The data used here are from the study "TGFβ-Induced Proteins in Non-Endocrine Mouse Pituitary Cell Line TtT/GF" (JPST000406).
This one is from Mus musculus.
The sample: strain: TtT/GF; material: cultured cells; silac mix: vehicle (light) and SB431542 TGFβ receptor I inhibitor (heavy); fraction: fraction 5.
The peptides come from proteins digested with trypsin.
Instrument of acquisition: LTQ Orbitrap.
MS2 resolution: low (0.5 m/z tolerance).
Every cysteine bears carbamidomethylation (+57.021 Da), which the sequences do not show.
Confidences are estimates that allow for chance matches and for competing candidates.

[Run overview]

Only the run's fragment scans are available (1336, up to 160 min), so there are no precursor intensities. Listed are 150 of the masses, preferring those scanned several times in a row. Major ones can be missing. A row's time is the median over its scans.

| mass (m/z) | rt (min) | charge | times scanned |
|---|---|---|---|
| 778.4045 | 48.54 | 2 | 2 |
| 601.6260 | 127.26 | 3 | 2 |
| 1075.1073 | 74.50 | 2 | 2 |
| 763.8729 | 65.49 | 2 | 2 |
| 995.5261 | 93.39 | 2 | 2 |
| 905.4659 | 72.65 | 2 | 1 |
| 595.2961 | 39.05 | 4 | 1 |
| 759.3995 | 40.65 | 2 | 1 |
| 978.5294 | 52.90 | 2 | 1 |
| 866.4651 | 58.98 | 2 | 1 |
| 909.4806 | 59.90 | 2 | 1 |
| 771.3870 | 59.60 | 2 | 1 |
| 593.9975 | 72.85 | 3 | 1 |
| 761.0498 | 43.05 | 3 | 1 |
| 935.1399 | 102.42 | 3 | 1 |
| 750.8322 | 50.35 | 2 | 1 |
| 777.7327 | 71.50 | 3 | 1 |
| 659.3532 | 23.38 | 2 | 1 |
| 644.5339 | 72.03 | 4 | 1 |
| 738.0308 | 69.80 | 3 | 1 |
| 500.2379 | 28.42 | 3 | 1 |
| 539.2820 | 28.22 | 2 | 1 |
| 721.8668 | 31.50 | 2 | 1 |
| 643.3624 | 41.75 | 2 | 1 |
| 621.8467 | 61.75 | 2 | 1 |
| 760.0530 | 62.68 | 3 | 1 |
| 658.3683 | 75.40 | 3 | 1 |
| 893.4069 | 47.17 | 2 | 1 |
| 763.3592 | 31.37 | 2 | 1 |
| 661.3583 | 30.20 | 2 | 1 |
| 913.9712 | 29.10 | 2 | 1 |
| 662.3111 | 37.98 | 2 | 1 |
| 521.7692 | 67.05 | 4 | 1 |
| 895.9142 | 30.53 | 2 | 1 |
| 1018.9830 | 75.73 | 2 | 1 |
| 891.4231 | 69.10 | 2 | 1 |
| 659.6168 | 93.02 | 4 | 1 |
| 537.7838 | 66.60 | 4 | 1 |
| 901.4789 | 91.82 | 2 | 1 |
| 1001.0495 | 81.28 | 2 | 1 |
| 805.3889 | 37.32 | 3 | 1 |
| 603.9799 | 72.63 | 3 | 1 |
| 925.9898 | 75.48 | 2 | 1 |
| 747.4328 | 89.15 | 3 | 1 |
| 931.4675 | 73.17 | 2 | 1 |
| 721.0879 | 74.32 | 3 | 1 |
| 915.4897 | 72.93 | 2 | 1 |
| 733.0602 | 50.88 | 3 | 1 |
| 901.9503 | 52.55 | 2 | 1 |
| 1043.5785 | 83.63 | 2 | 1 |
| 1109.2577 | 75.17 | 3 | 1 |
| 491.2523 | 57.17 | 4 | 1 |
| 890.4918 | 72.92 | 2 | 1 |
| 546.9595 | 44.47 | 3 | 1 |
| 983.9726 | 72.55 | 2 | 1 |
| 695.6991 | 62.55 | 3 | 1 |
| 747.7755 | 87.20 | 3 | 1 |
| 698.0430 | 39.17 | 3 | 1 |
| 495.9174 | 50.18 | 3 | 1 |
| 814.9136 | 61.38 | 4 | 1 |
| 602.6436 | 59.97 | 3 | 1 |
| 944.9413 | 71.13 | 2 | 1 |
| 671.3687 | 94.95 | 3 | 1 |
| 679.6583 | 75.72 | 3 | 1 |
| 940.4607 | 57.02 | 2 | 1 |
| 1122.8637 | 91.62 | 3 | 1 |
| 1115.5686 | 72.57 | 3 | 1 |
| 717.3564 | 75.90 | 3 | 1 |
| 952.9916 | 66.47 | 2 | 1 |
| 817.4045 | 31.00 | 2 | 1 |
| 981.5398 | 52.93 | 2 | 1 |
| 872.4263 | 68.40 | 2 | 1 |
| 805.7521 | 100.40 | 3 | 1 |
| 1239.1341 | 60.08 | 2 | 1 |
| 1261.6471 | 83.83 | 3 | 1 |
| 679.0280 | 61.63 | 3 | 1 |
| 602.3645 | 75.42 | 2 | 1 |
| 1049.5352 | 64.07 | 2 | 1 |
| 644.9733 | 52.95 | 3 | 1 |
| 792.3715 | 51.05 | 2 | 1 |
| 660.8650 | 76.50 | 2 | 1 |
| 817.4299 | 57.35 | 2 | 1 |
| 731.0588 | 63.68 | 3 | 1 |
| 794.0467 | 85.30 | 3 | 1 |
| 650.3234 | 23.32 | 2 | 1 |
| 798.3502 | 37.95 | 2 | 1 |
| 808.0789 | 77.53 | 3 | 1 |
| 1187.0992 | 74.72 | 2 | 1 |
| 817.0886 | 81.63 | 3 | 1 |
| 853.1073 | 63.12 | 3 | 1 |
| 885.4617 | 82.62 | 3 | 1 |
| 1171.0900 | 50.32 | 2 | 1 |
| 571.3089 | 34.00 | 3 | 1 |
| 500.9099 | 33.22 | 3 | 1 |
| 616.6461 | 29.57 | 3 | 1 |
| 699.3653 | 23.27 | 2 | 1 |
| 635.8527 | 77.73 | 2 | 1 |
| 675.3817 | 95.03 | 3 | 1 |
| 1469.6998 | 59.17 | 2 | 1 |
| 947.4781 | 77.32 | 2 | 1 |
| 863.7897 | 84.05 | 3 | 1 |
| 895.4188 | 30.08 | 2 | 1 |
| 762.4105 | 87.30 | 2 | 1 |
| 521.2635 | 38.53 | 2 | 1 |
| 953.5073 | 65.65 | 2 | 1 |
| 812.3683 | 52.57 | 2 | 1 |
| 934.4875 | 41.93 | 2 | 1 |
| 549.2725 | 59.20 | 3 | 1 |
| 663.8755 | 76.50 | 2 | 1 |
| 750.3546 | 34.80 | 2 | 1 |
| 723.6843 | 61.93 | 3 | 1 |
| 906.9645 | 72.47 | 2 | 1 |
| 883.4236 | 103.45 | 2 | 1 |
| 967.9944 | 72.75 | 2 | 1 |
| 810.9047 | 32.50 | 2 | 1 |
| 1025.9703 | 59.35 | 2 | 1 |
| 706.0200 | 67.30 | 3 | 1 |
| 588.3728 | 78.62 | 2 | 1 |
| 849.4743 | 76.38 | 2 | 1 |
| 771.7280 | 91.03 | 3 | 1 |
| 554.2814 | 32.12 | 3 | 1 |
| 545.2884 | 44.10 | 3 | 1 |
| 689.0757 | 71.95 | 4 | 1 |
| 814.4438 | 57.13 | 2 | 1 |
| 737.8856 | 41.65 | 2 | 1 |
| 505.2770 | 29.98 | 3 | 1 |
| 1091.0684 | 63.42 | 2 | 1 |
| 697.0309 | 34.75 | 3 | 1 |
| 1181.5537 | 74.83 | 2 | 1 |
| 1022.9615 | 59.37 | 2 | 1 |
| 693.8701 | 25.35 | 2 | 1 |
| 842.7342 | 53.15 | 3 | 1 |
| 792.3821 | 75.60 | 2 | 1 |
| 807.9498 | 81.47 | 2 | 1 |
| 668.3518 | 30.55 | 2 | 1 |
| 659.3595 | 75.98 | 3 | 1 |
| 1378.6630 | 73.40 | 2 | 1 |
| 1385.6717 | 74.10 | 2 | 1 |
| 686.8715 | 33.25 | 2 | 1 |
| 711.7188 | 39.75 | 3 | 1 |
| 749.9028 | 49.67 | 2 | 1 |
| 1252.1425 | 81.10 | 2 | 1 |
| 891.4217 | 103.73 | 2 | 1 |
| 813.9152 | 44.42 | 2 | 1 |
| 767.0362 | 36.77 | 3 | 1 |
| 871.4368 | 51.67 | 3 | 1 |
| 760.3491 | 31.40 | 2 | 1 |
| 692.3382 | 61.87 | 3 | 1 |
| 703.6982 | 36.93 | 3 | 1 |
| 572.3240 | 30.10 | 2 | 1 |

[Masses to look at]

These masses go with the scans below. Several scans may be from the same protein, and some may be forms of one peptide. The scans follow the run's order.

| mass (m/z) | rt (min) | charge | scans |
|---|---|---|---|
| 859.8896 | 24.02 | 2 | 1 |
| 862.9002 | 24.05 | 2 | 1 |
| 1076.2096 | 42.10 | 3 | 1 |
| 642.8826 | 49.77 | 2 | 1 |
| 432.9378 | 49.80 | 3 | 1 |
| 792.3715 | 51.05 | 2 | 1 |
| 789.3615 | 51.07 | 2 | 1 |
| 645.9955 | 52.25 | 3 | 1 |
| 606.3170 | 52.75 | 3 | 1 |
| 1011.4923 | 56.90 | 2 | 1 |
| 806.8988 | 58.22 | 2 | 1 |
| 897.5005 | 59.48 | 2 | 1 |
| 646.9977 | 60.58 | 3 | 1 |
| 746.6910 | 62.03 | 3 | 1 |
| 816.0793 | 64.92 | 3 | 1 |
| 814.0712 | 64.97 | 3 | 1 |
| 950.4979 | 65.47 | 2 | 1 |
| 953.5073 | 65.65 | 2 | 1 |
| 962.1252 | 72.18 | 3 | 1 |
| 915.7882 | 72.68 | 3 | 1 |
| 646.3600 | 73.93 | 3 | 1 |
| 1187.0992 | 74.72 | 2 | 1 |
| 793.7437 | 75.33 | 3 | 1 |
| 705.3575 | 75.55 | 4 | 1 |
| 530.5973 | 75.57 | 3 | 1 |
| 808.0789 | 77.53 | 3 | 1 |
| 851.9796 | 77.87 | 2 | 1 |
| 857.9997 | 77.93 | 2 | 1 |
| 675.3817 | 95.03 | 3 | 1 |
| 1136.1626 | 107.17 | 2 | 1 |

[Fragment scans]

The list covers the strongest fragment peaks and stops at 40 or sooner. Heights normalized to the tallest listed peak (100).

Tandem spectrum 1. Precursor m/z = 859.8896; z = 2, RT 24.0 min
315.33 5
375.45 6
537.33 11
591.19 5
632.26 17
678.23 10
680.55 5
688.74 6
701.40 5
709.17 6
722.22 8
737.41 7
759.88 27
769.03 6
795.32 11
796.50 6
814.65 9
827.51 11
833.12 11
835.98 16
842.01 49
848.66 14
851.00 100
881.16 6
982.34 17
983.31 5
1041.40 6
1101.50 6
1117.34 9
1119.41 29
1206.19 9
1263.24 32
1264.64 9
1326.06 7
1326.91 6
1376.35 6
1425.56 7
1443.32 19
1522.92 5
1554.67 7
Peptide call: EAAALGSHGSCSSEVEK
Posterior probability: 0.99
Also possible: nothing close
Marked peaks: 591.19 -> y5 | 678.23 -> y6 | 982.34 -> y9 | 1119.41 -> y10 | 1206.19 -> y11 | 1263.24 -> y12 | 632.26 -> y12^2+ | 1376.35 -> y13 | 688.74 -> y13^2+ | 759.88 -> y15^2+ | 795.32 -> y16^2+ | 737.41 -> b8 | 881.16 -> b10 | 1041.40 -> b11 | 1443.32 -> b15 | 722.22 -> b15^2+ | 1101.50 -> y10-H2O | 1425.56 -> b15-H2O | 1554.67 -> b16-H2O | 709.17 -> a8 | 851.00 -> parent-H2O^2+ | 983.31 -> y9 13C

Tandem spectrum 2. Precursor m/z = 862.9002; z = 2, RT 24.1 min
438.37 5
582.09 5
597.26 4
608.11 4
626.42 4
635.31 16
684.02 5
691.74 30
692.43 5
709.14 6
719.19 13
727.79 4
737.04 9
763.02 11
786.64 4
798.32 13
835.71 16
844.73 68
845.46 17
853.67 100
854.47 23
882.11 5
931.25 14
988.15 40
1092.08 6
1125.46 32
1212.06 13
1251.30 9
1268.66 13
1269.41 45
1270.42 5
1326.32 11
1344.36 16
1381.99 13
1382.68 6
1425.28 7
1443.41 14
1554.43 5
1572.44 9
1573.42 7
Compared with scan 1, the neutral mass is about 6.02 Da heavier. Recurring here: scan 1's b8 and b15. Moved by the same mass: scan 1's y5 to 597.26, y6 to 684.02, y9 to 988.15, y10 to 1125.46, y11 to 1212.06.
Peptide call: EAAALGSHGSCSSEVEK[+6.0201]
Posterior probability: 0.99
Also possible: nothing close
Marked peaks: 597.26 -> y5 | 684.02 -> y6 | 931.25 -> y8 | 988.15 -> y9 | 1125.46 -> y10 | 1212.06 -> y11 | 1269.41 -> y12 | 635.31 -> y12^2+ | 1382.68 -> y13 | 691.74 -> y13^2+ | 763.02 -> y15^2+ | 798.32 -> y16^2+ | 737.04 -> b8 | 608.11 -> b13^2+ | 1344.36 -> b14 | 1443.41 -> b15 | 1572.44 -> b16 | 786.64 -> b16^2+ | 1251.30 -> y12-H2O | 582.09 -> b7-H2O | 719.19 -> b8-H2O | 1326.32 -> b14-H2O | 1425.28 -> b15-H2O | 1554.43 -> b16-H2O | 709.14 -> a8 | 853.67 -> parent-H2O^2+ | 1270.42 -> y12 13C | 1573.42 -> b16 13C

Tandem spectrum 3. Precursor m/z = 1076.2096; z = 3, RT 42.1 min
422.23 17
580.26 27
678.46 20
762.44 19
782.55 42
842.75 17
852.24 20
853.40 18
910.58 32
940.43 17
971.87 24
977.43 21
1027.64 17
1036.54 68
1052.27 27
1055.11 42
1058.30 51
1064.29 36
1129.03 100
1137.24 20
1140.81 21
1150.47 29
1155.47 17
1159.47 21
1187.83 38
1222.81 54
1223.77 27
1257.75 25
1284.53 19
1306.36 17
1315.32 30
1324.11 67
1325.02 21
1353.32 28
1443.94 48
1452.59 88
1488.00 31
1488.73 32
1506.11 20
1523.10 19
Peptide call: TAQIIVNNEHPQQETPAAEASSGATTGTVAAR[+6.0201]
Posterior probability: 0.90
Also possible: nothing close
Marked peaks: 422.23 -> y4 | 580.26 -> y6 | 782.55 -> y8 | 910.58 -> y10 | 1155.47 -> y13 | 1284.53 -> y14 | 678.46 -> y15^2+ | 762.44 -> y17^2+ | 971.87 -> b18^2+ | 1036.54 -> b19^2+ | 1159.47 -> b22^2+ | 1187.83 -> b23^2+ | 1324.11 -> b26^2+ | 1452.59 -> b29^2+ | 1488.00 -> b30^2+ | 1027.64 -> b19-H2O^2+ | 1315.32 -> b26-H2O^2+ | 1443.94 -> b29-H2O^2+ | 1150.47 -> b22-H2O^2+ or b22-NH3^2+

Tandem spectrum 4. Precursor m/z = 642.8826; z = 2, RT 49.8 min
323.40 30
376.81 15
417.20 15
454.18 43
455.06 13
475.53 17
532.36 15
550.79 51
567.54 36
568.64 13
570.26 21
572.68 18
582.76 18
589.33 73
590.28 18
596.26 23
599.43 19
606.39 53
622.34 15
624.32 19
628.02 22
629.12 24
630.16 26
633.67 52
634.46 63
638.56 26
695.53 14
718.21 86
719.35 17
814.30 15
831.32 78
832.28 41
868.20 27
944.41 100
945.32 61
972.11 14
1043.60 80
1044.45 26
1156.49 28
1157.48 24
Peptide call: KLVIIEGDLER
Posterior probability: 0.99
Also possible: nothing close
Marked peaks: 417.20 -> y3 | 532.36 -> y4 | 589.33 -> y5 | 718.21 -> y6 | 831.32 -> y7 | 944.41 -> y8 | 1043.60 -> y9 | 1156.49 -> y10 | 454.18 -> b4 | 567.54 -> b5 | 868.20 -> b8 | 814.30 -> y7-NH3 | 633.67 -> parent-H2O^2+ | 455.06 -> b4 13C | 568.64 -> b5 13C | 590.28 -> y5 13C | 719.35 -> y6 13C | 832.28 -> y7 13C | 945.32 -> y8 13C | 1044.45 -> y9 13C | 1157.48 -> y10 13C

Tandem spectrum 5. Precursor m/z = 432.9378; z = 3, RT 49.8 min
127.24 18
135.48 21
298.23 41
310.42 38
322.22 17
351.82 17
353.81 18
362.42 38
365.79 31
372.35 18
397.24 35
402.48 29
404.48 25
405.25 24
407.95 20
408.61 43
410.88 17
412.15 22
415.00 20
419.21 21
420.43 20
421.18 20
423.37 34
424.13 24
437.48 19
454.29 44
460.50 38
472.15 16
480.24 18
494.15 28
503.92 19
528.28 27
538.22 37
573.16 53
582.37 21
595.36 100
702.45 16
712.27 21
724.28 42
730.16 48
Peptide call: K[+6.0201]LVIIEGDLER[+6.0201]
Posterior probability: 0.99
Also possible: nothing close
Marked peaks: 310.42 -> y2 | 423.37 -> y3 | 538.22 -> y4 | 595.36 -> y5 | 298.23 -> y5^2+ | 724.28 -> y6 | 419.21 -> y7^2+ | 460.50 -> b4 | 702.45 -> b6 | 351.82 -> b6^2+

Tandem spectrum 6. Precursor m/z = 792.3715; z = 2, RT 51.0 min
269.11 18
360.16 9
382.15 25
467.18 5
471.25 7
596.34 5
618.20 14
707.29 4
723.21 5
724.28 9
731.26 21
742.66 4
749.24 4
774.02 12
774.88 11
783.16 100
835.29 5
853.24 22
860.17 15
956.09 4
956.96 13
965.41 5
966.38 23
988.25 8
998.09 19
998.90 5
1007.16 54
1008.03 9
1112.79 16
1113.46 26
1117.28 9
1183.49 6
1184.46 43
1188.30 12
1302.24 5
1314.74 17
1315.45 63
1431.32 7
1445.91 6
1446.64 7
Peptide call: HMMAFIEQEANEK[+6.0201]
Posterior probability: 0.99
Also possible: nothing close
Marked peaks: 467.18 -> y4 | 596.34 -> y5 | 724.28 -> y6 | 853.24 -> y7 | 966.38 -> y8 | 1113.46 -> y9 | 1184.46 -> y10 | 1315.45 -> y11 | 1446.64 -> y12 | 269.11 -> b2 | 471.25 -> b4 | 618.20 -> b5 | 731.26 -> b6 | 860.17 -> b7 | 988.25 -> b8 | 1117.28 -> b9 | 1188.30 -> b10 | 1302.24 -> b11 | 1431.32 -> b12 | 707.29 -> y6-NH3 | 835.29 -> y7-H2O | 382.15 -> b3-H2O | 783.16 -> parent-H2O^2+

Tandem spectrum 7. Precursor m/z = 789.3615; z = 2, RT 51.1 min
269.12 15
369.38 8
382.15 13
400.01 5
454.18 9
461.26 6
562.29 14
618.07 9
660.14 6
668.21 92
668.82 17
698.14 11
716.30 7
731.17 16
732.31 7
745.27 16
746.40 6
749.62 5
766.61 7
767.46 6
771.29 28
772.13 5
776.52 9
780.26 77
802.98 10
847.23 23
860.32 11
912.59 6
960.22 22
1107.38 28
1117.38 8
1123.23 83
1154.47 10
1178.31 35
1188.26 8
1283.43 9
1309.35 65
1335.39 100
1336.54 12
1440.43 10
Compared with scan 6, this peptide measures about 6.02 Da lighter. Recurring here: that scan's b2, b5, b6, b7, b9 and b10. Moved by the same mass: that scan's y4 to 461.26, y7 to 847.23, y8 to 960.22, y9 to 1107.38, y10 to 1178.31.
Peptide call: HMMAFIEQEANEK
Posterior probability: 0.99
Also possible: nothing close
Marked peaks: 461.26 -> y4 | 847.23 -> y7 | 960.22 -> y8 | 1107.38 -> y9 | 1178.31 -> y10 | 1309.35 -> y11 | 1440.43 -> y12 | 269.12 -> b2 | 400.01 -> b3 | 618.07 -> b5 | 731.17 -> b6 | 860.32 -> b7 | 1117.38 -> b9 | 1188.26 -> b10 | 716.30 -> b12^2+ | 382.15 -> b3-H2O | 780.26 -> parent-H2O^2+ | 732.31 -> b6 13C

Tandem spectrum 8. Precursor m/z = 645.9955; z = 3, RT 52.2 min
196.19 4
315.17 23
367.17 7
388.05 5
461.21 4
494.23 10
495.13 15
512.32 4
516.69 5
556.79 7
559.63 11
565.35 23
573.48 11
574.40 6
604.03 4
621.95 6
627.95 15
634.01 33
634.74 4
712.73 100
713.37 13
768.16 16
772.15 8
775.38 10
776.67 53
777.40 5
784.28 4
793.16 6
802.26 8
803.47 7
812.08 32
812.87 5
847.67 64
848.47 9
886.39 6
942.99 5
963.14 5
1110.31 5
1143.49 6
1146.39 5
Peptide call: QLAAQFMNGSLSEEDK[+6.0201]R[+6.0201]
Posterior probability: 0.99
Also possible: nothing close
Marked peaks: 315.17 -> y2 | 775.38 -> y6 | 516.69 -> y9^2+ | 1146.39 -> y10 | 712.73 -> y12^2+ | 776.67 -> y13^2+ | 847.67 -> y15^2+ | 512.32 -> b5 | 367.17 -> b4-NH3 | 494.23 -> b5-H2O | 495.13 -> b5-NH3 | 886.39 -> b8-H2O | 1143.49 -> b11-H2O | 802.26 -> b15-H2O^2+ | 559.63 -> y15-H2O^3+ or y4 | 768.16 -> y13-H2O^2+ or y13-NH3^2+

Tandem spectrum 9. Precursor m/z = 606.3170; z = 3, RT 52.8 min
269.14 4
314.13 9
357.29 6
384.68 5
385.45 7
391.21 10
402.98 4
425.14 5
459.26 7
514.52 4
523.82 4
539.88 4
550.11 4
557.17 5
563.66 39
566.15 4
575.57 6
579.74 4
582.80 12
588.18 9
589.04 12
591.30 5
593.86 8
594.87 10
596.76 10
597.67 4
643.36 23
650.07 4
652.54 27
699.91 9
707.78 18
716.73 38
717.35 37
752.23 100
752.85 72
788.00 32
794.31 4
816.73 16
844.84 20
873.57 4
Peptide call: AGGGAAEQEELHYIPIR[+6.0201]
Posterior probability: 0.99
Also possible: nothing close
Marked peaks: 391.21 -> y3 | 459.26 -> y7^2+ | 523.82 -> y8^2+ | 588.18 -> y9^2+ | 652.54 -> y10^2+ | 716.73 -> y11^2+ | 752.23 -> y12^2+ | 788.00 -> y13^2+ | 816.73 -> y14^2+ | 844.84 -> y15^2+ | 563.66 -> y15^3+ | 873.57 -> y16^2+ | 582.80 -> y16^3+ | 314.13 -> b5 | 643.36 -> y10-H2O^2+ | 707.78 -> y11-H2O^2+

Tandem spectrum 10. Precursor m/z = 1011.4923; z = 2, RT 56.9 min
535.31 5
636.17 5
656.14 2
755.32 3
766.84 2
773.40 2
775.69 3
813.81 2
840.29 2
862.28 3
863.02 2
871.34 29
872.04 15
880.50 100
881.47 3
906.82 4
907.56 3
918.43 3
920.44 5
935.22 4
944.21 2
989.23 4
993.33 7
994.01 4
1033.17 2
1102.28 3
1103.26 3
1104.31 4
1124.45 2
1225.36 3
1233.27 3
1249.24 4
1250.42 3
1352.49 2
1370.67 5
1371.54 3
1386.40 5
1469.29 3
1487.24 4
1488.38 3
Peptide call: FDPYEHEALFHTPVEGK[+6.0201]
Posterior probability: 0.99
Also possible: nothing close
Marked peaks: 535.31 -> y5 | 636.17 -> y6 | 773.40 -> y7 | 920.44 -> y8 | 1104.31 -> y10 | 1370.67 -> y12 | 880.50 -> y15^2+ | 989.23 -> b8 | 1102.28 -> b9 | 1249.24 -> b10 | 1386.40 -> b11 | 755.32 -> y7-H2O | 1352.49 -> y12-H2O | 871.34 -> y15-H2O^2+ | 1103.26 -> b9 13C | 1250.42 -> b10 13C | 1371.54 -> y12 13C

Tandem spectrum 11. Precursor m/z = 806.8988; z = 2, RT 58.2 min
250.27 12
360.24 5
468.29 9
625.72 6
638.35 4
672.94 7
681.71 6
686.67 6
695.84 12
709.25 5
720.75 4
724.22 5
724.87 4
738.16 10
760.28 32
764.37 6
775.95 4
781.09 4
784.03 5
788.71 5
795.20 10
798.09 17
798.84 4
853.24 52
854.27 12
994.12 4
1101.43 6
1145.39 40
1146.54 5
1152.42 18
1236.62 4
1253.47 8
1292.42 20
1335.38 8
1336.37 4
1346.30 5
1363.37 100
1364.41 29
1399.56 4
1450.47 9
Peptide call: R[+6.0201]WYPEDYEFAPK[+6.0201]
Posterior probability: 0.99
Also possible: nothing close
Marked peaks: 250.27 -> y2 | 468.29 -> y4 | 760.28 -> y6 | 1101.43 -> y9 | 1450.47 -> y11 | 738.16 -> b5 | 853.24 -> b6 | 1145.39 -> b8 | 1292.42 -> b9 | 1363.37 -> b10 | 1346.30 -> b10-NH3 | 1335.38 -> a10 | 798.09 -> parent-H2O^2+ | 854.27 -> b6 13C | 1146.54 -> b8 13C | 1364.41 -> b10 13C

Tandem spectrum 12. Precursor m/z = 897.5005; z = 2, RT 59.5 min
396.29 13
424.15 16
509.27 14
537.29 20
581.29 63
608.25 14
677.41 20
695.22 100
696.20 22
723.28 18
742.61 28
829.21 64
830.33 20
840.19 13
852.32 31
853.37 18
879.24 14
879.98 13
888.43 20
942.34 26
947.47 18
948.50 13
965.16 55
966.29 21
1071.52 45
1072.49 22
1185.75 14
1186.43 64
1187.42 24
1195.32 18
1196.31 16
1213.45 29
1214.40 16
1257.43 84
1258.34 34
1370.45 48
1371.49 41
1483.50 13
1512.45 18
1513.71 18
Peptide call: GGPVILADEIK[+6.0201]NPAMEK[+6.0201]
Posterior probability: 0.99
Also possible: nothing close
Marked peaks: 581.29 -> y5 | 695.22 -> y6 | 829.21 -> y7 | 942.34 -> y8 | 1071.52 -> y9 | 1186.43 -> y10 | 1257.43 -> y11 | 1370.45 -> y12 | 1483.50 -> y13 | 742.61 -> y13^2+ | 840.19 -> y15^2+ | 424.15 -> b5 | 537.29 -> b6 | 608.25 -> b7 | 723.28 -> b8 | 852.32 -> b9 | 965.16 -> b10 | 1213.45 -> b12 | 1512.45 -> b15 | 947.47 -> b10-H2O | 509.27 -> a6 | 888.43 -> parent-H2O^2+ | 696.20 -> y6 13C | 830.33 -> y7 13C | 853.37 -> b9 13C | 948.50 -> b10-H2O 13C | 966.29 -> b10 13C | 1072.49 -> y9 13C | 1187.42 -> y10 13C | 1214.40 -> b12 13C | 1258.34 -> y11 13C | 1371.49 -> y12 13C

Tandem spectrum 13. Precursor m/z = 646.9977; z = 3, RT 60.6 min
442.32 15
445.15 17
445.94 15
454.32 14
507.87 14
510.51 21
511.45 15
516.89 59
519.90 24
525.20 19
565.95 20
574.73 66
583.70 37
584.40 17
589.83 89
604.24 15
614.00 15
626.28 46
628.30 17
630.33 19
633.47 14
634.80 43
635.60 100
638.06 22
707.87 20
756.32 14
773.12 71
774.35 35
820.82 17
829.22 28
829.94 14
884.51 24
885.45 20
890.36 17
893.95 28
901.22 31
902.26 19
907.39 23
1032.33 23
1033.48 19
Peptide call: QK[+6.0201]FETPGIMQFTNEEK[+6.0201]
Posterior probability: 0.90
Also possible: nothing close
Marked peaks: 525.20 -> y4 | 626.28 -> y5 | 773.12 -> y6 | 901.22 -> y7 | 1032.33 -> y8 | 516.89 -> y8^2+ | 907.39 -> b8 | 454.32 -> b8^2+ | 519.90 -> b9^2+ | 583.70 -> b10^2+ | 707.87 -> b12^2+ | 829.22 -> b14^2+ | 893.95 -> b15^2+ | 445.15 -> b8-H2O^2+ | 574.73 -> b10-H2O^2+ | 902.26 -> y7 13C | 1033.48 -> y8 13C

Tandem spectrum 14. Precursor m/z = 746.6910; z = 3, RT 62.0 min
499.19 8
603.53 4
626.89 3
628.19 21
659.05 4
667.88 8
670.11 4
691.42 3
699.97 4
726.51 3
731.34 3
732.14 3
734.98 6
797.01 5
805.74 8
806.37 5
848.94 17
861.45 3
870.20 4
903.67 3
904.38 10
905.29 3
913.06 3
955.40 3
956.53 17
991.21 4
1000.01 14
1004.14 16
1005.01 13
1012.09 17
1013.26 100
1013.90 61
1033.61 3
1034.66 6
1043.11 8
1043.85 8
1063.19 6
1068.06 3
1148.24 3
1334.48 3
Peptide call: LVNSQYHFTDEYLECVSK[+6.0201]
Posterior probability: 0.99
Also possible: nothing close
Marked peaks: 499.19 -> y4 | 628.19 -> y5 | 904.38 -> y7 | 1033.61 -> y8 | 848.94 -> y13^2+ | 913.06 -> y14^2+ | 956.53 -> y15^2+ | 1013.26 -> y16^2+ | 1063.19 -> y17^2+ | 1334.48 -> b11 | 667.88 -> b11^2+ | 805.74 -> b13^2+ | 1000.01 -> b16^2+ | 1043.85 -> b17^2+ | 861.45 -> b14-H2O^2+ | 905.29 -> y7 13C

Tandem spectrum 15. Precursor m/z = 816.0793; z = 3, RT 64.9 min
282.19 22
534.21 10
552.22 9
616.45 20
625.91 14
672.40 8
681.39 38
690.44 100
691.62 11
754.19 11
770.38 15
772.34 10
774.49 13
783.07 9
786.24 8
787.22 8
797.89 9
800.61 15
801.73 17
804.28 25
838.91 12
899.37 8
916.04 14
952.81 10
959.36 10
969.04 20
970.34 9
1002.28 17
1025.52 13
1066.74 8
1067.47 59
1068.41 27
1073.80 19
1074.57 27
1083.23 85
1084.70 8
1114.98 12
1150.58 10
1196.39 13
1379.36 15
Peptide call: VSGQGLHEGHTFEPAEFIIDTR[+6.0201]
Posterior probability: 0.99
Also possible: nothing close
Marked peaks: 282.19 -> y2 | 770.38 -> y6 | 899.37 -> y7 | 970.34 -> y8 | 1067.47 -> y9 | 534.21 -> y9^2+ | 1196.39 -> y10 | 672.40 -> y11^2+ | 952.81 -> y16^2+ | 754.19 -> y20^3+ | 1002.28 -> b10 | 552.22 -> b11^2+ | 625.91 -> b12^2+ | 1379.36 -> b13 | 690.44 -> b13^2+ | 774.49 -> b15^2+ | 838.91 -> b16^2+ | 969.04 -> b18^2+ | 1025.52 -> b19^2+ | 1083.23 -> b20^2+ | 681.39 -> b13-H2O^2+ | 1073.80 -> b20-H2O^2+ | 783.07 -> y21^3+ or y13-NH3^2+ | 1068.41 -> y9 13C

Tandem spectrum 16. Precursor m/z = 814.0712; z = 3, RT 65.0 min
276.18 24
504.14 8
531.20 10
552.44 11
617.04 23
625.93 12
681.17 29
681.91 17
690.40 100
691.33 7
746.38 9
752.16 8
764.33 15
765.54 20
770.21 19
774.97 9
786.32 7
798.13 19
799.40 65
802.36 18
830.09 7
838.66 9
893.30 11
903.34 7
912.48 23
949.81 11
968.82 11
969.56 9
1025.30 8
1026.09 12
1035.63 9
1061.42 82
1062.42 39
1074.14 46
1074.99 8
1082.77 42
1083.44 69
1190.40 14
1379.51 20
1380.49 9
Against scan 15, the neutral mass is about 6.02 Da lighter. The peaks in common include scan 15's b11^2+, b12^2+, b13, b13^2+, b16^2+, b18^2+, b19^2+ and b20^2+. Shifted by that mass, divided by the ion's charge: scan 15's y2 to 276.18, y6 to 764.33, y7 to 893.30, y9 to 1061.42, y9^2+ to 531.20.
Peptide call: VSGQGLHEGHTFEPAEFIIDTR
Posterior probability: 0.90
Also possible: nothing close
Marked peaks: 276.18 -> y2 | 504.14 -> y4 | 764.33 -> y6 | 893.30 -> y7 | 1061.42 -> y9 | 531.20 -> y9^2+ | 1190.40 -> y10 | 949.81 -> y16^2+ | 752.16 -> y20^3+ | 552.44 -> b11^2+ | 625.93 -> b12^2+ | 1379.51 -> b13 | 690.40 -> b13^2+ | 838.66 -> b16^2+ | 912.48 -> b17^2+ | 968.82 -> b18^2+ | 1025.30 -> b19^2+ | 1083.44 -> b20^2+ | 681.17 -> b13-H2O^2+ | 903.34 -> b17-H2O^2+ | 1074.14 -> b20-H2O^2+ | 1062.42 -> y9 13C | 1380.49 -> b13 13C

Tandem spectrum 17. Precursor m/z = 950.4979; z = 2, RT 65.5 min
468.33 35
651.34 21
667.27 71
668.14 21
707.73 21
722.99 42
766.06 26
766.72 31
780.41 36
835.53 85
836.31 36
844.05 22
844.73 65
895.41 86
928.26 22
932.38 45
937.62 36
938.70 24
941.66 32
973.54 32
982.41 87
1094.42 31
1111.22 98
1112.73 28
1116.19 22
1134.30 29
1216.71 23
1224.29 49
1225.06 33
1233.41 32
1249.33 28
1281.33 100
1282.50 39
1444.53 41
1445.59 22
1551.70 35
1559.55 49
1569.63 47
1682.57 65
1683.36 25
Peptide call: LVQDYGLESEVAQHLAK
Posterior probability: 0.99
Also possible: nothing close
Marked peaks: 468.33 -> y4 | 667.27 -> y6 | 766.06 -> y7 | 895.41 -> y8 | 982.41 -> y9 | 1111.22 -> y10 | 1224.29 -> y11 | 1281.33 -> y12 | 1444.53 -> y13 | 722.99 -> y13^2+ | 1559.55 -> y14 | 780.41 -> y14^2+ | 844.73 -> y15^2+ | 1134.30 -> b10 | 1233.41 -> b11 | 1569.63 -> b14 | 1682.57 -> b15 | 1116.19 -> b10-H2O | 941.66 -> parent-H2O^2+ | 668.14 -> y6 13C | 1282.50 -> y12 13C | 1445.59 -> y13 13C

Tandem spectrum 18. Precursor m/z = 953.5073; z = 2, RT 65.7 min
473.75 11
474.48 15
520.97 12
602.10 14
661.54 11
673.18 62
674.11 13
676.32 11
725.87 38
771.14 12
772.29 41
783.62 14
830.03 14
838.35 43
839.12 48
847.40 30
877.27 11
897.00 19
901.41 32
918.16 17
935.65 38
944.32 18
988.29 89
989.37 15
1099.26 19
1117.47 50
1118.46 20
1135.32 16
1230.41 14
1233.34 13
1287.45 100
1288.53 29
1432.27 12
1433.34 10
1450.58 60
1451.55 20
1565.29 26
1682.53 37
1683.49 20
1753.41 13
Relative to scan 17, this peptide measures about 6.02 Da heavier. Shared peaks include scan 17's b11 and b15. Moved by the same mass: that scan's y6 to 673.18, y7 to 772.29, y8 to 901.41, y9 to 988.29, y10 to 1117.47.
Peptide call: LVQDYGLESEVAQHLAK[+6.0201]
Posterior probability: 0.99
Also possible: nothing close
Marked peaks: 673.18 -> y6 | 772.29 -> y7 | 901.41 -> y8 | 988.29 -> y9 | 1117.47 -> y10 | 1230.41 -> y11 | 1287.45 -> y12 | 1450.58 -> y13 | 725.87 -> y13^2+ | 783.62 -> y14^2+ | 847.40 -> y15^2+ | 897.00 -> y16^2+ | 676.32 -> b6 | 918.16 -> b8 | 1233.34 -> b11 | 1432.27 -> b13 | 1682.53 -> b15 | 877.27 -> b16^2+ | 1099.26 -> y10-H2O | 838.35 -> y15-H2O^2+ | 771.14 -> b7-H2O | 602.10 -> y5 or b5-NH3 | 944.32 -> parent-H2O^2+ | 674.11 -> y6 13C | 989.37 -> y9 13C | 1118.46 -> y10 13C | 1288.53 -> y12 13C | 1433.34 -> b13 13C | 1451.55 -> y13 13C | 1683.49 -> b15 13C

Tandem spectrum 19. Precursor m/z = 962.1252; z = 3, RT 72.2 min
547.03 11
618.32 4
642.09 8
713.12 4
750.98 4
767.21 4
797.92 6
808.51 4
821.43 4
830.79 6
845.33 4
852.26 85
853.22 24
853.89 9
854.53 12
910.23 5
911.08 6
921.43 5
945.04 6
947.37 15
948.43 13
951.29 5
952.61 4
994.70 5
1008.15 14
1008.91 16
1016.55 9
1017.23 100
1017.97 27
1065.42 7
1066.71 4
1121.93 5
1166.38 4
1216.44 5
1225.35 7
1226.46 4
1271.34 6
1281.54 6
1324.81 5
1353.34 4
Peptide call: YYLIHQEPPENFQCNVPLGMESGR[+6.0201]
Posterior probability: 0.90
Also possible: nothing close
Marked peaks: 642.09 -> y6 | 852.26 -> y8 | 951.29 -> y9 | 1225.35 -> y11 | 1353.34 -> y12 | 750.98 -> y13^2+ | 1166.38 -> y20^2+ | 947.37 -> b7 | 910.23 -> b14^2+ | 1017.23 -> b16^2+ | 1121.93 -> b18^2+ | 853.22 -> y8 13C | 1226.46 -> y11 13C

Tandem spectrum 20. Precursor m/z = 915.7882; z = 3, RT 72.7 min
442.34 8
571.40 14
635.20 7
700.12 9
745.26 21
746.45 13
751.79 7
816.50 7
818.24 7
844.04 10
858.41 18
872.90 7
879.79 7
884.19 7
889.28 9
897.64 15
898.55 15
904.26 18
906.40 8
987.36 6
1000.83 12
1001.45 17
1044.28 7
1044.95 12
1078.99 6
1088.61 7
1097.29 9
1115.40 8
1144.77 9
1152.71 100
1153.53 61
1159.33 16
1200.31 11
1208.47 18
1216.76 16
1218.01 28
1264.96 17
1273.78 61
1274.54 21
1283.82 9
Peptide call: AQLEPLQQHLQESQQEISSMQMR[+6.0201]
Posterior probability: 0.99
Also possible: nothing close
Marked peaks: 571.40 -> y4 | 745.26 -> y6 | 858.41 -> y7 | 987.36 -> y8 | 1115.40 -> y9 | 1152.71 -> y19^2+ | 1273.78 -> y21^2+ | 442.34 -> b4 | 751.79 -> b13^2+ | 879.79 -> b15^2+ | 1001.45 -> b17^2+ | 1044.95 -> b18^2+ | 1218.01 -> b21^2+ | 1078.99 -> b19-H2O^2+ | 1144.77 -> b20-H2O^2+

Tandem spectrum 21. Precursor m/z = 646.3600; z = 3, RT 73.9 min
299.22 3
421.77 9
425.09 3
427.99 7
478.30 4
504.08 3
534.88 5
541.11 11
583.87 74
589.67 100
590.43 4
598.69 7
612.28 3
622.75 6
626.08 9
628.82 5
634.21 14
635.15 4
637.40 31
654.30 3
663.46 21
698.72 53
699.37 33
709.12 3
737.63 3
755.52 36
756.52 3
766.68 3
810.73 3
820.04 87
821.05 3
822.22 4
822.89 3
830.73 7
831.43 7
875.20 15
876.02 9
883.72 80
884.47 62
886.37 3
Peptide call: AVQEIAEQLLLENHPAR[+6.0201]
Posterior probability: 0.99
Also possible: nothing close
Marked peaks: 421.77 -> y7^2+ | 478.30 -> y8^2+ | 534.88 -> y9^2+ | 663.46 -> y11^2+ | 698.72 -> y12^2+ | 755.52 -> y13^2+ | 820.04 -> y14^2+ | 883.72 -> y15^2+ | 589.67 -> y15^3+ | 299.22 -> b3 | 612.28 -> b6 | 875.20 -> y15-H2O^2+ | 541.11 -> b5 or y14-H2O^3+

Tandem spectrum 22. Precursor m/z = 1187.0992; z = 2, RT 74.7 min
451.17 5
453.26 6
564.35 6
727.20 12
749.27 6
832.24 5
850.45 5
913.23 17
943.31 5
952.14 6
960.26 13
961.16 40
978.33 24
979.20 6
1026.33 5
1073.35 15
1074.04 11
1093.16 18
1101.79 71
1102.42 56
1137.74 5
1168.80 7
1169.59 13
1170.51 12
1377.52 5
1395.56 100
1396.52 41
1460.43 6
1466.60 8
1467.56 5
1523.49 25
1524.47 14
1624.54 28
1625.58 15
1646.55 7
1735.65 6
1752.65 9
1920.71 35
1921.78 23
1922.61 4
Peptide call: VAGPQPAQTGAPQGSLGEYLFER
Posterior probability: 0.99
Also possible: nothing close
Marked peaks: 451.17 -> y3 | 564.35 -> y4 | 727.20 -> y5 | 913.23 -> y7 | 1026.33 -> y8 | 1395.56 -> y12 | 1466.60 -> y13 | 1523.49 -> y14 | 1624.54 -> y15 | 1752.65 -> y16 | 1920.71 -> y18 | 961.16 -> y18^2+ | 1073.35 -> y20^2+ | 1101.79 -> y21^2+ | 1137.74 -> y22^2+ | 453.26 -> b5 | 749.27 -> b8 | 850.45 -> b9 | 978.33 -> b11 | 1460.43 -> b16 | 1646.55 -> b18 | 1377.52 -> y12-H2O | 1735.65 -> y16-NH3 | 1093.16 -> y21-H2O^2+ | 832.24 -> b9-H2O | 960.26 -> b11-H2O | 979.20 -> b11 13C | 1396.52 -> y12 13C | 1467.56 -> y13 13C | 1524.47 -> y14 13C | 1625.58 -> y15 13C | 1921.78 -> y18 13C

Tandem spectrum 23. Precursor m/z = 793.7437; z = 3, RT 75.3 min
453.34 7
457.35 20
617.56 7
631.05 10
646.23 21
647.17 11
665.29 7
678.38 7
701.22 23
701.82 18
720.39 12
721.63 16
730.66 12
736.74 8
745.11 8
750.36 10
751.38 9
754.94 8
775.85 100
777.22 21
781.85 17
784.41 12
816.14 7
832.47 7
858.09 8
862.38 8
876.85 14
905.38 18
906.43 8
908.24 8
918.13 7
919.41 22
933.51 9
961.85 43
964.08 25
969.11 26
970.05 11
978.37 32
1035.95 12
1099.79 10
Relative to scan 22, this peptide measures about 6.03 Da heavier. Shared peaks include that scan's b5 and b11. Shifted by that mass, divided by the ion's charge: scan 22's y3 to 457.35, y7 to 919.41, y18^2+ to 964.08.
Peptide call: VAGPQPAQTGAPQGSLGEYLFER[+6.0201]
Posterior probability: 0.90
Also possible: nothing close
Marked peaks: 457.35 -> y3 | 862.38 -> y6 | 919.41 -> y7 | 701.22 -> y12^2+ | 736.74 -> y13^2+ | 816.14 -> y15^2+ | 964.08 -> y18^2+ | 453.34 -> b5 | 978.37 -> b11 | 631.05 -> b14^2+ | 905.38 -> b19^2+ | 961.85 -> b20^2+ | 1035.95 -> b21^2+ | 832.47 -> b9-H2O | 665.29 -> b15-H2O^2+ | 750.36 -> b17-H2O^2+

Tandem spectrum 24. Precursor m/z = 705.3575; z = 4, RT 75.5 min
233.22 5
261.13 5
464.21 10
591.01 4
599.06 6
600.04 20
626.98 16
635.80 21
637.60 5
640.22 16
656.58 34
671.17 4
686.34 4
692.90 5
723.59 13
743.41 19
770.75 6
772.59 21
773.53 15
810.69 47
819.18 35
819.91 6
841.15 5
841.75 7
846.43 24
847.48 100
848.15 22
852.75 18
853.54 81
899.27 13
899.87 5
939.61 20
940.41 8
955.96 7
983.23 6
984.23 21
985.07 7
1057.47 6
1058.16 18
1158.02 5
Peptide call: FIQDSIFGLCPHMTEDNK[+6.0201]DLIQGK[+6.0201]
Posterior probability: 0.99
Also possible: nothing close
Marked peaks: 464.21 -> y8^2+ | 770.75 -> y13^2+ | 819.18 -> y14^2+ | 899.27 -> y15^2+ | 600.04 -> y15^3+ | 955.96 -> y16^2+ | 656.58 -> y17^3+ | 1058.16 -> y18^2+ | 743.41 -> y19^3+ | 1158.02 -> y20^2+ | 772.59 -> y20^3+ | 853.54 -> y22^3+ | 261.13 -> b2 | 686.34 -> b6-H2O | 233.22 -> a2 | 810.69 -> y21^3+ or y14-H2O^2+

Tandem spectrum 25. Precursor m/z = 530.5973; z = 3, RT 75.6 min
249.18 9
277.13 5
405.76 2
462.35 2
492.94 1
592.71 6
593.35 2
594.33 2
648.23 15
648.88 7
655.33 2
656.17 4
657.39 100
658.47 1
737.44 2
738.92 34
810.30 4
Peptide call: LYENFISEFEHR[+6.0201]
Posterior probability: 0.99
Also possible: nothing close
Marked peaks: 810.30 -> y6 | 592.71 -> y9^2+ | 657.39 -> y10^2+ | 738.92 -> y11^2+ | 277.13 -> b2 | 648.23 -> y10-H2O^2+ | 249.18 -> a2

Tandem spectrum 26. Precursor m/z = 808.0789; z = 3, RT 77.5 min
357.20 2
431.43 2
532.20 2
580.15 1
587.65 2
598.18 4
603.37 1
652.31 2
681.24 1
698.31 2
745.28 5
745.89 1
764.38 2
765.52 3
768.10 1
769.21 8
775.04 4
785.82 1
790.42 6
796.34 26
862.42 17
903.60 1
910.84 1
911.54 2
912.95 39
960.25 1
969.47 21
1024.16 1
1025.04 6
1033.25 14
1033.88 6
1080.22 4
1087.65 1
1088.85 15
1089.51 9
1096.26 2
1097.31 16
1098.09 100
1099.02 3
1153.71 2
Peptide call: VQEQLTSFWEENQSLATHIR[+6.0201]
Posterior probability: 0.99
Also possible: nothing close
Marked peaks: 532.20 -> y4 | 652.31 -> y11^2+ | 745.28 -> y12^2+ | 862.42 -> y14^2+ | 912.95 -> y15^2+ | 969.47 -> y16^2+ | 1033.25 -> y17^2+ | 1098.09 -> y18^2+ | 775.04 -> y19^3+ | 598.18 -> b5 | 698.31 -> y6-H2O | 1088.85 -> y18-H2O^2+ | 769.21 -> b7-NH3 or y19-H2O^3+

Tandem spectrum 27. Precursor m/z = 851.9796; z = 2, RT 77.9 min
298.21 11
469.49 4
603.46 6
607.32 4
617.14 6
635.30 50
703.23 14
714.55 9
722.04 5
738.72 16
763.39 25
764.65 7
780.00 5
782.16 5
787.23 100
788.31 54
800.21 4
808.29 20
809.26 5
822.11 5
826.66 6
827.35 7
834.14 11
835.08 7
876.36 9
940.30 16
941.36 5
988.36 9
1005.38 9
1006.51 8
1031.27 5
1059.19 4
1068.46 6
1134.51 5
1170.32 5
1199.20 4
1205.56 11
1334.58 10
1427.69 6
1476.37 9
Peptide call: LLAAEAEELKPLFMK
Posterior probability: 0.99
Also possible: nothing close
Marked peaks: 635.30 -> y5 | 763.39 -> y6 | 876.36 -> y7 | 1005.38 -> y8 | 1134.51 -> y9 | 1205.56 -> y10 | 603.46 -> y10^2+ | 1334.58 -> y11 | 703.23 -> y12^2+ | 1476.37 -> y13 | 738.72 -> y13^2+ | 298.21 -> b3 | 827.35 -> b8 | 940.30 -> b9 | 1068.46 -> b10 | 617.14 -> y5-H2O | 988.36 -> y8-NH3 | 941.36 -> b9 13C

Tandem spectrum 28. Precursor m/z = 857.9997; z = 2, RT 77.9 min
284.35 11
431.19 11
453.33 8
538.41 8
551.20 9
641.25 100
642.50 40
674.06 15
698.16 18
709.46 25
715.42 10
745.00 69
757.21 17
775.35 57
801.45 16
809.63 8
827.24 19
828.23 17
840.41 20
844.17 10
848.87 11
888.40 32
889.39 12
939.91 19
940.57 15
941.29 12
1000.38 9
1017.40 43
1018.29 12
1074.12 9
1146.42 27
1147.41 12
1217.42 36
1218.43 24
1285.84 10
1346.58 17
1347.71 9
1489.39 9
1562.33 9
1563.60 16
Against scan 27, the neutral mass is about 12.04 Da heavier. Shared peaks include scan 27's b8. Shifted by that mass: that scan's y6 to 775.35, y7 to 888.40, y8 to 1017.40, y9 to 1146.42, y10 to 1217.42.
Peptide call: LLAAEAEELK[+6.0201]PLFMK[+6.0201]
Posterior probability: 0.99
Also possible: nothing close
Marked peaks: 431.19 -> y3 | 641.25 -> y5 | 775.35 -> y6 | 888.40 -> y7 | 1017.40 -> y8 | 1146.42 -> y9 | 1217.42 -> y10 | 1346.58 -> y11 | 674.06 -> y11^2+ | 709.46 -> y12^2+ | 745.00 -> y13^2+ | 801.45 -> y14^2+ | 698.16 -> b7 | 827.24 -> b8 | 1000.38 -> y8-NH3 | 551.20 -> b6-H2O | 848.87 -> parent-H2O^2+ | 889.39 -> y7 13C | 1018.29 -> y8 13C | 1147.41 -> y9 13C | 1218.43 -> y10 13C | 1347.71 -> y11 13C

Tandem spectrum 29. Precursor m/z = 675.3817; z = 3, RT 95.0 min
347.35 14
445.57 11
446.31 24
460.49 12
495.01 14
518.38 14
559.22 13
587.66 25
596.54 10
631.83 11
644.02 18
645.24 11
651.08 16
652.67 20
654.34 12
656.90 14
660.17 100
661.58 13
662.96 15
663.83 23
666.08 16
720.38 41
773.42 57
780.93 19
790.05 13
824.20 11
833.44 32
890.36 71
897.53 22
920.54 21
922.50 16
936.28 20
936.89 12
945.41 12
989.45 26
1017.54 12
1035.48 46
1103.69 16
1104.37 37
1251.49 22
Peptide call: R[+6.0201]VDVEDLGVDFLTIVGHK[+6.0201]
Posterior probability: 0.99
Also possible: nothing close
Marked peaks: 347.35 -> y3 | 446.31 -> y4 | 559.22 -> y5 | 660.17 -> y6 | 773.42 -> y7 | 920.54 -> y8 | 1035.48 -> y9 | 518.38 -> y9^2+ | 596.54 -> y11^2+ | 652.67 -> y12^2+ | 824.20 -> y15^2+ | 720.38 -> b6 | 833.44 -> b7 | 890.36 -> b8 | 445.57 -> b8^2+ | 989.45 -> b9 | 495.01 -> b9^2+ | 1104.37 -> b10 | 1251.49 -> b11 | 790.05 -> b14^2+ | 936.28 -> b17^2+ | 644.02 -> y12-H2O^2+ | 922.50 -> y17-H2O^2+ | 780.93 -> b14-H2O^2+

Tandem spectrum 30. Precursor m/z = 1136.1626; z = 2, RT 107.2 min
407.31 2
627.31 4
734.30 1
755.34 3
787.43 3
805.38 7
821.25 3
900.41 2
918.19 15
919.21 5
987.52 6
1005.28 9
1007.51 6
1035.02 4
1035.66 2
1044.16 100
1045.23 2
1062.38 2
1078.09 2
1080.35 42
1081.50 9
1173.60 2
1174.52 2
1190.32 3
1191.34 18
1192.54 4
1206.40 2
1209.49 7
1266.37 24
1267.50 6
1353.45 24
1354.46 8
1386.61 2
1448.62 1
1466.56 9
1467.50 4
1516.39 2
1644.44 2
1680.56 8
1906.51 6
Peptide call: LAPPLVTLLSGEPEVQYVALR[+6.0201]
Posterior probability: 0.90
Also possible: nothing close
Marked peaks: 627.31 -> y5 | 755.34 -> y6 | 1080.35 -> y9 | 1209.49 -> y10 | 1266.37 -> y11 | 1353.45 -> y12 | 1466.56 -> y13 | 1680.56 -> y15 | 1044.16 -> y19^2+ | 805.38 -> b8 | 918.19 -> b9 | 1005.28 -> b10 | 1516.39 -> b15 | 1644.44 -> b16 | 1448.62 -> y13-H2O | 1035.02 -> y19-H2O^2+ | 787.43 -> b8-H2O | 900.41 -> b9-H2O | 987.52 -> b10-H2O | 1173.60 -> b12-H2O | 1191.34 -> b12 or y10-H2O | 919.21 -> b9 13C | 1081.50 -> y9 13C | 1174.52 -> b12-H2O 13C | 1267.50 -> y11 13C | 1354.46 -> y12 13C | 1467.50 -> y13 13C

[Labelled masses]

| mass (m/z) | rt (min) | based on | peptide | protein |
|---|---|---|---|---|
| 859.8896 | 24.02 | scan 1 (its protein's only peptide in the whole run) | EAAALGSHGSCSSEVEK | Atp6v1g1 (rests on one peptide) |
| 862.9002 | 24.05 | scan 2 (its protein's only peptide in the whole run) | EAAALGSHGSCSSEVEK[+6.0201] | Atp6v1g1 (rests on one peptide) |
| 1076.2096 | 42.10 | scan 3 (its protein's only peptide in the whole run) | TAQIIVNNEHPQQETPAAEASSGATTGTVAAR[+6.0201] | Efemp1 (rests on one peptide) |
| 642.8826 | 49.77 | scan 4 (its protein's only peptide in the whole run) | KLVIIEGDLER | Tpm3 (rests on one peptide) |
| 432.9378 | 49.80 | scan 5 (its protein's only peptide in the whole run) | K[+6.0201]LVIIEGDLER[+6.0201] | Tpm3 (rests on one peptide) |
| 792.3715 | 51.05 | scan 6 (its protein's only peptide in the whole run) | HMMAFIEQEANEK[+6.0201] | Atp6v1e1 (or a close relative) (rests on one peptide) |
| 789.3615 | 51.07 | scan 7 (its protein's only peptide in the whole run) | HMMAFIEQEANEK | Atp6v1e1 (or a close relative) (rests on one peptide) |
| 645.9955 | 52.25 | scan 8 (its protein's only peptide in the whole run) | QLAAQFMNGSLSEEDK[+6.0201]R[+6.0201] | Bid (rests on one peptide) |
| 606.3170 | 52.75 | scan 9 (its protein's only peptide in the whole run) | AGGGAAEQEELHYIPIR[+6.0201] | Nek9 (rests on one peptide) |
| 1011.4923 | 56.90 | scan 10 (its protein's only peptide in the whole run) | FDPYEHEALFHTPVEGK[+6.0201] | Grpel1 (rests on one peptide) |
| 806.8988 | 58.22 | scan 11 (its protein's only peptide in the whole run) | R[+6.0201]WYPEDYEFAPK[+6.0201] | Rexo2 (rests on one peptide) |
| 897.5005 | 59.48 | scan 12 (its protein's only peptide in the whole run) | GGPVILADEIK[+6.0201]NPAMEK[+6.0201] | Arfip1 (rests on one peptide) |
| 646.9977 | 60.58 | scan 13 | QK[+6.0201]FETPGIMQFTNEEK[+6.0201] | Ogdh |
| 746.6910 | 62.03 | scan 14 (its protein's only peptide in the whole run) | LVNSQYHFTDEYLECVSK[+6.0201] | Gpc4 (rests on one peptide) |
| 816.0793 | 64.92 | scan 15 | VSGQGLHEGHTFEPAEFIIDTR[+6.0201] | Flna |
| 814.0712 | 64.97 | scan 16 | VSGQGLHEGHTFEPAEFIIDTR | Flna |
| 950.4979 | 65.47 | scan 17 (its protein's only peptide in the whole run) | LVQDYGLESEVAQHLAK | Gpd2 (rests on one peptide) |
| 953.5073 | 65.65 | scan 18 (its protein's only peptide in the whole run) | LVQDYGLESEVAQHLAK[+6.0201] | Gpd2 (rests on one peptide) |
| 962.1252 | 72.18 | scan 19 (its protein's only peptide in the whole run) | YYLIHQEPPENFQCNVPLGMESGR[+6.0201] | Nrp2 (rests on one peptide) |
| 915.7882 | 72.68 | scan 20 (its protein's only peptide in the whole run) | AQLEPLQQHLQESQQEISSMQMR[+6.0201] | Eps15 (rests on one peptide) |
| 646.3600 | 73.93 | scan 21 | AVQEIAEQLLLENHPAR[+6.0201] | Dst |
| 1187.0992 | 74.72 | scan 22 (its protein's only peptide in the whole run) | VAGPQPAQTGAPQGSLGEYLFER | Ftl1 (rests on one peptide) |
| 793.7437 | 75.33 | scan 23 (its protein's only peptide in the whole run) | VAGPQPAQTGAPQGSLGEYLFER[+6.0201] | Ftl1 (rests on one peptide) |
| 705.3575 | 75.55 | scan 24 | FIQDSIFGLCPHMTEDNK[+6.0201]DLIQGK[+6.0201] | Pdia3 |
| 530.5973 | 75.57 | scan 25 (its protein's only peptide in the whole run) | LYENFISEFEHR[+6.0201] | Psmd13 (rests on one peptide) |
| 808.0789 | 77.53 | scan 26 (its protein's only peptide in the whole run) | VQEQLTSFWEENQSLATHIR[+6.0201] | Lama5 (rests on one peptide) |
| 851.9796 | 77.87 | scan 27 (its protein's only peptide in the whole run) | LLAAEAEELKPLFMK | Soat1 (rests on one peptide) |
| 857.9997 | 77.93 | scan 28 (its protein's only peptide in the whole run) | LLAAEAEELK[+6.0201]PLFMK[+6.0201] | Soat1 (rests on one peptide) |
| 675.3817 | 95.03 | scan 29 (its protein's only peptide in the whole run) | R[+6.0201]VDVEDLGVDFLTIVGHK[+6.0201] | Scly (rests on one peptide) |
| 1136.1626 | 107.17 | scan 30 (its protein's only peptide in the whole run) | LAPPLVTLLSGEPEVQYVALR[+6.0201] | Ap2b1 (rests on one peptide) |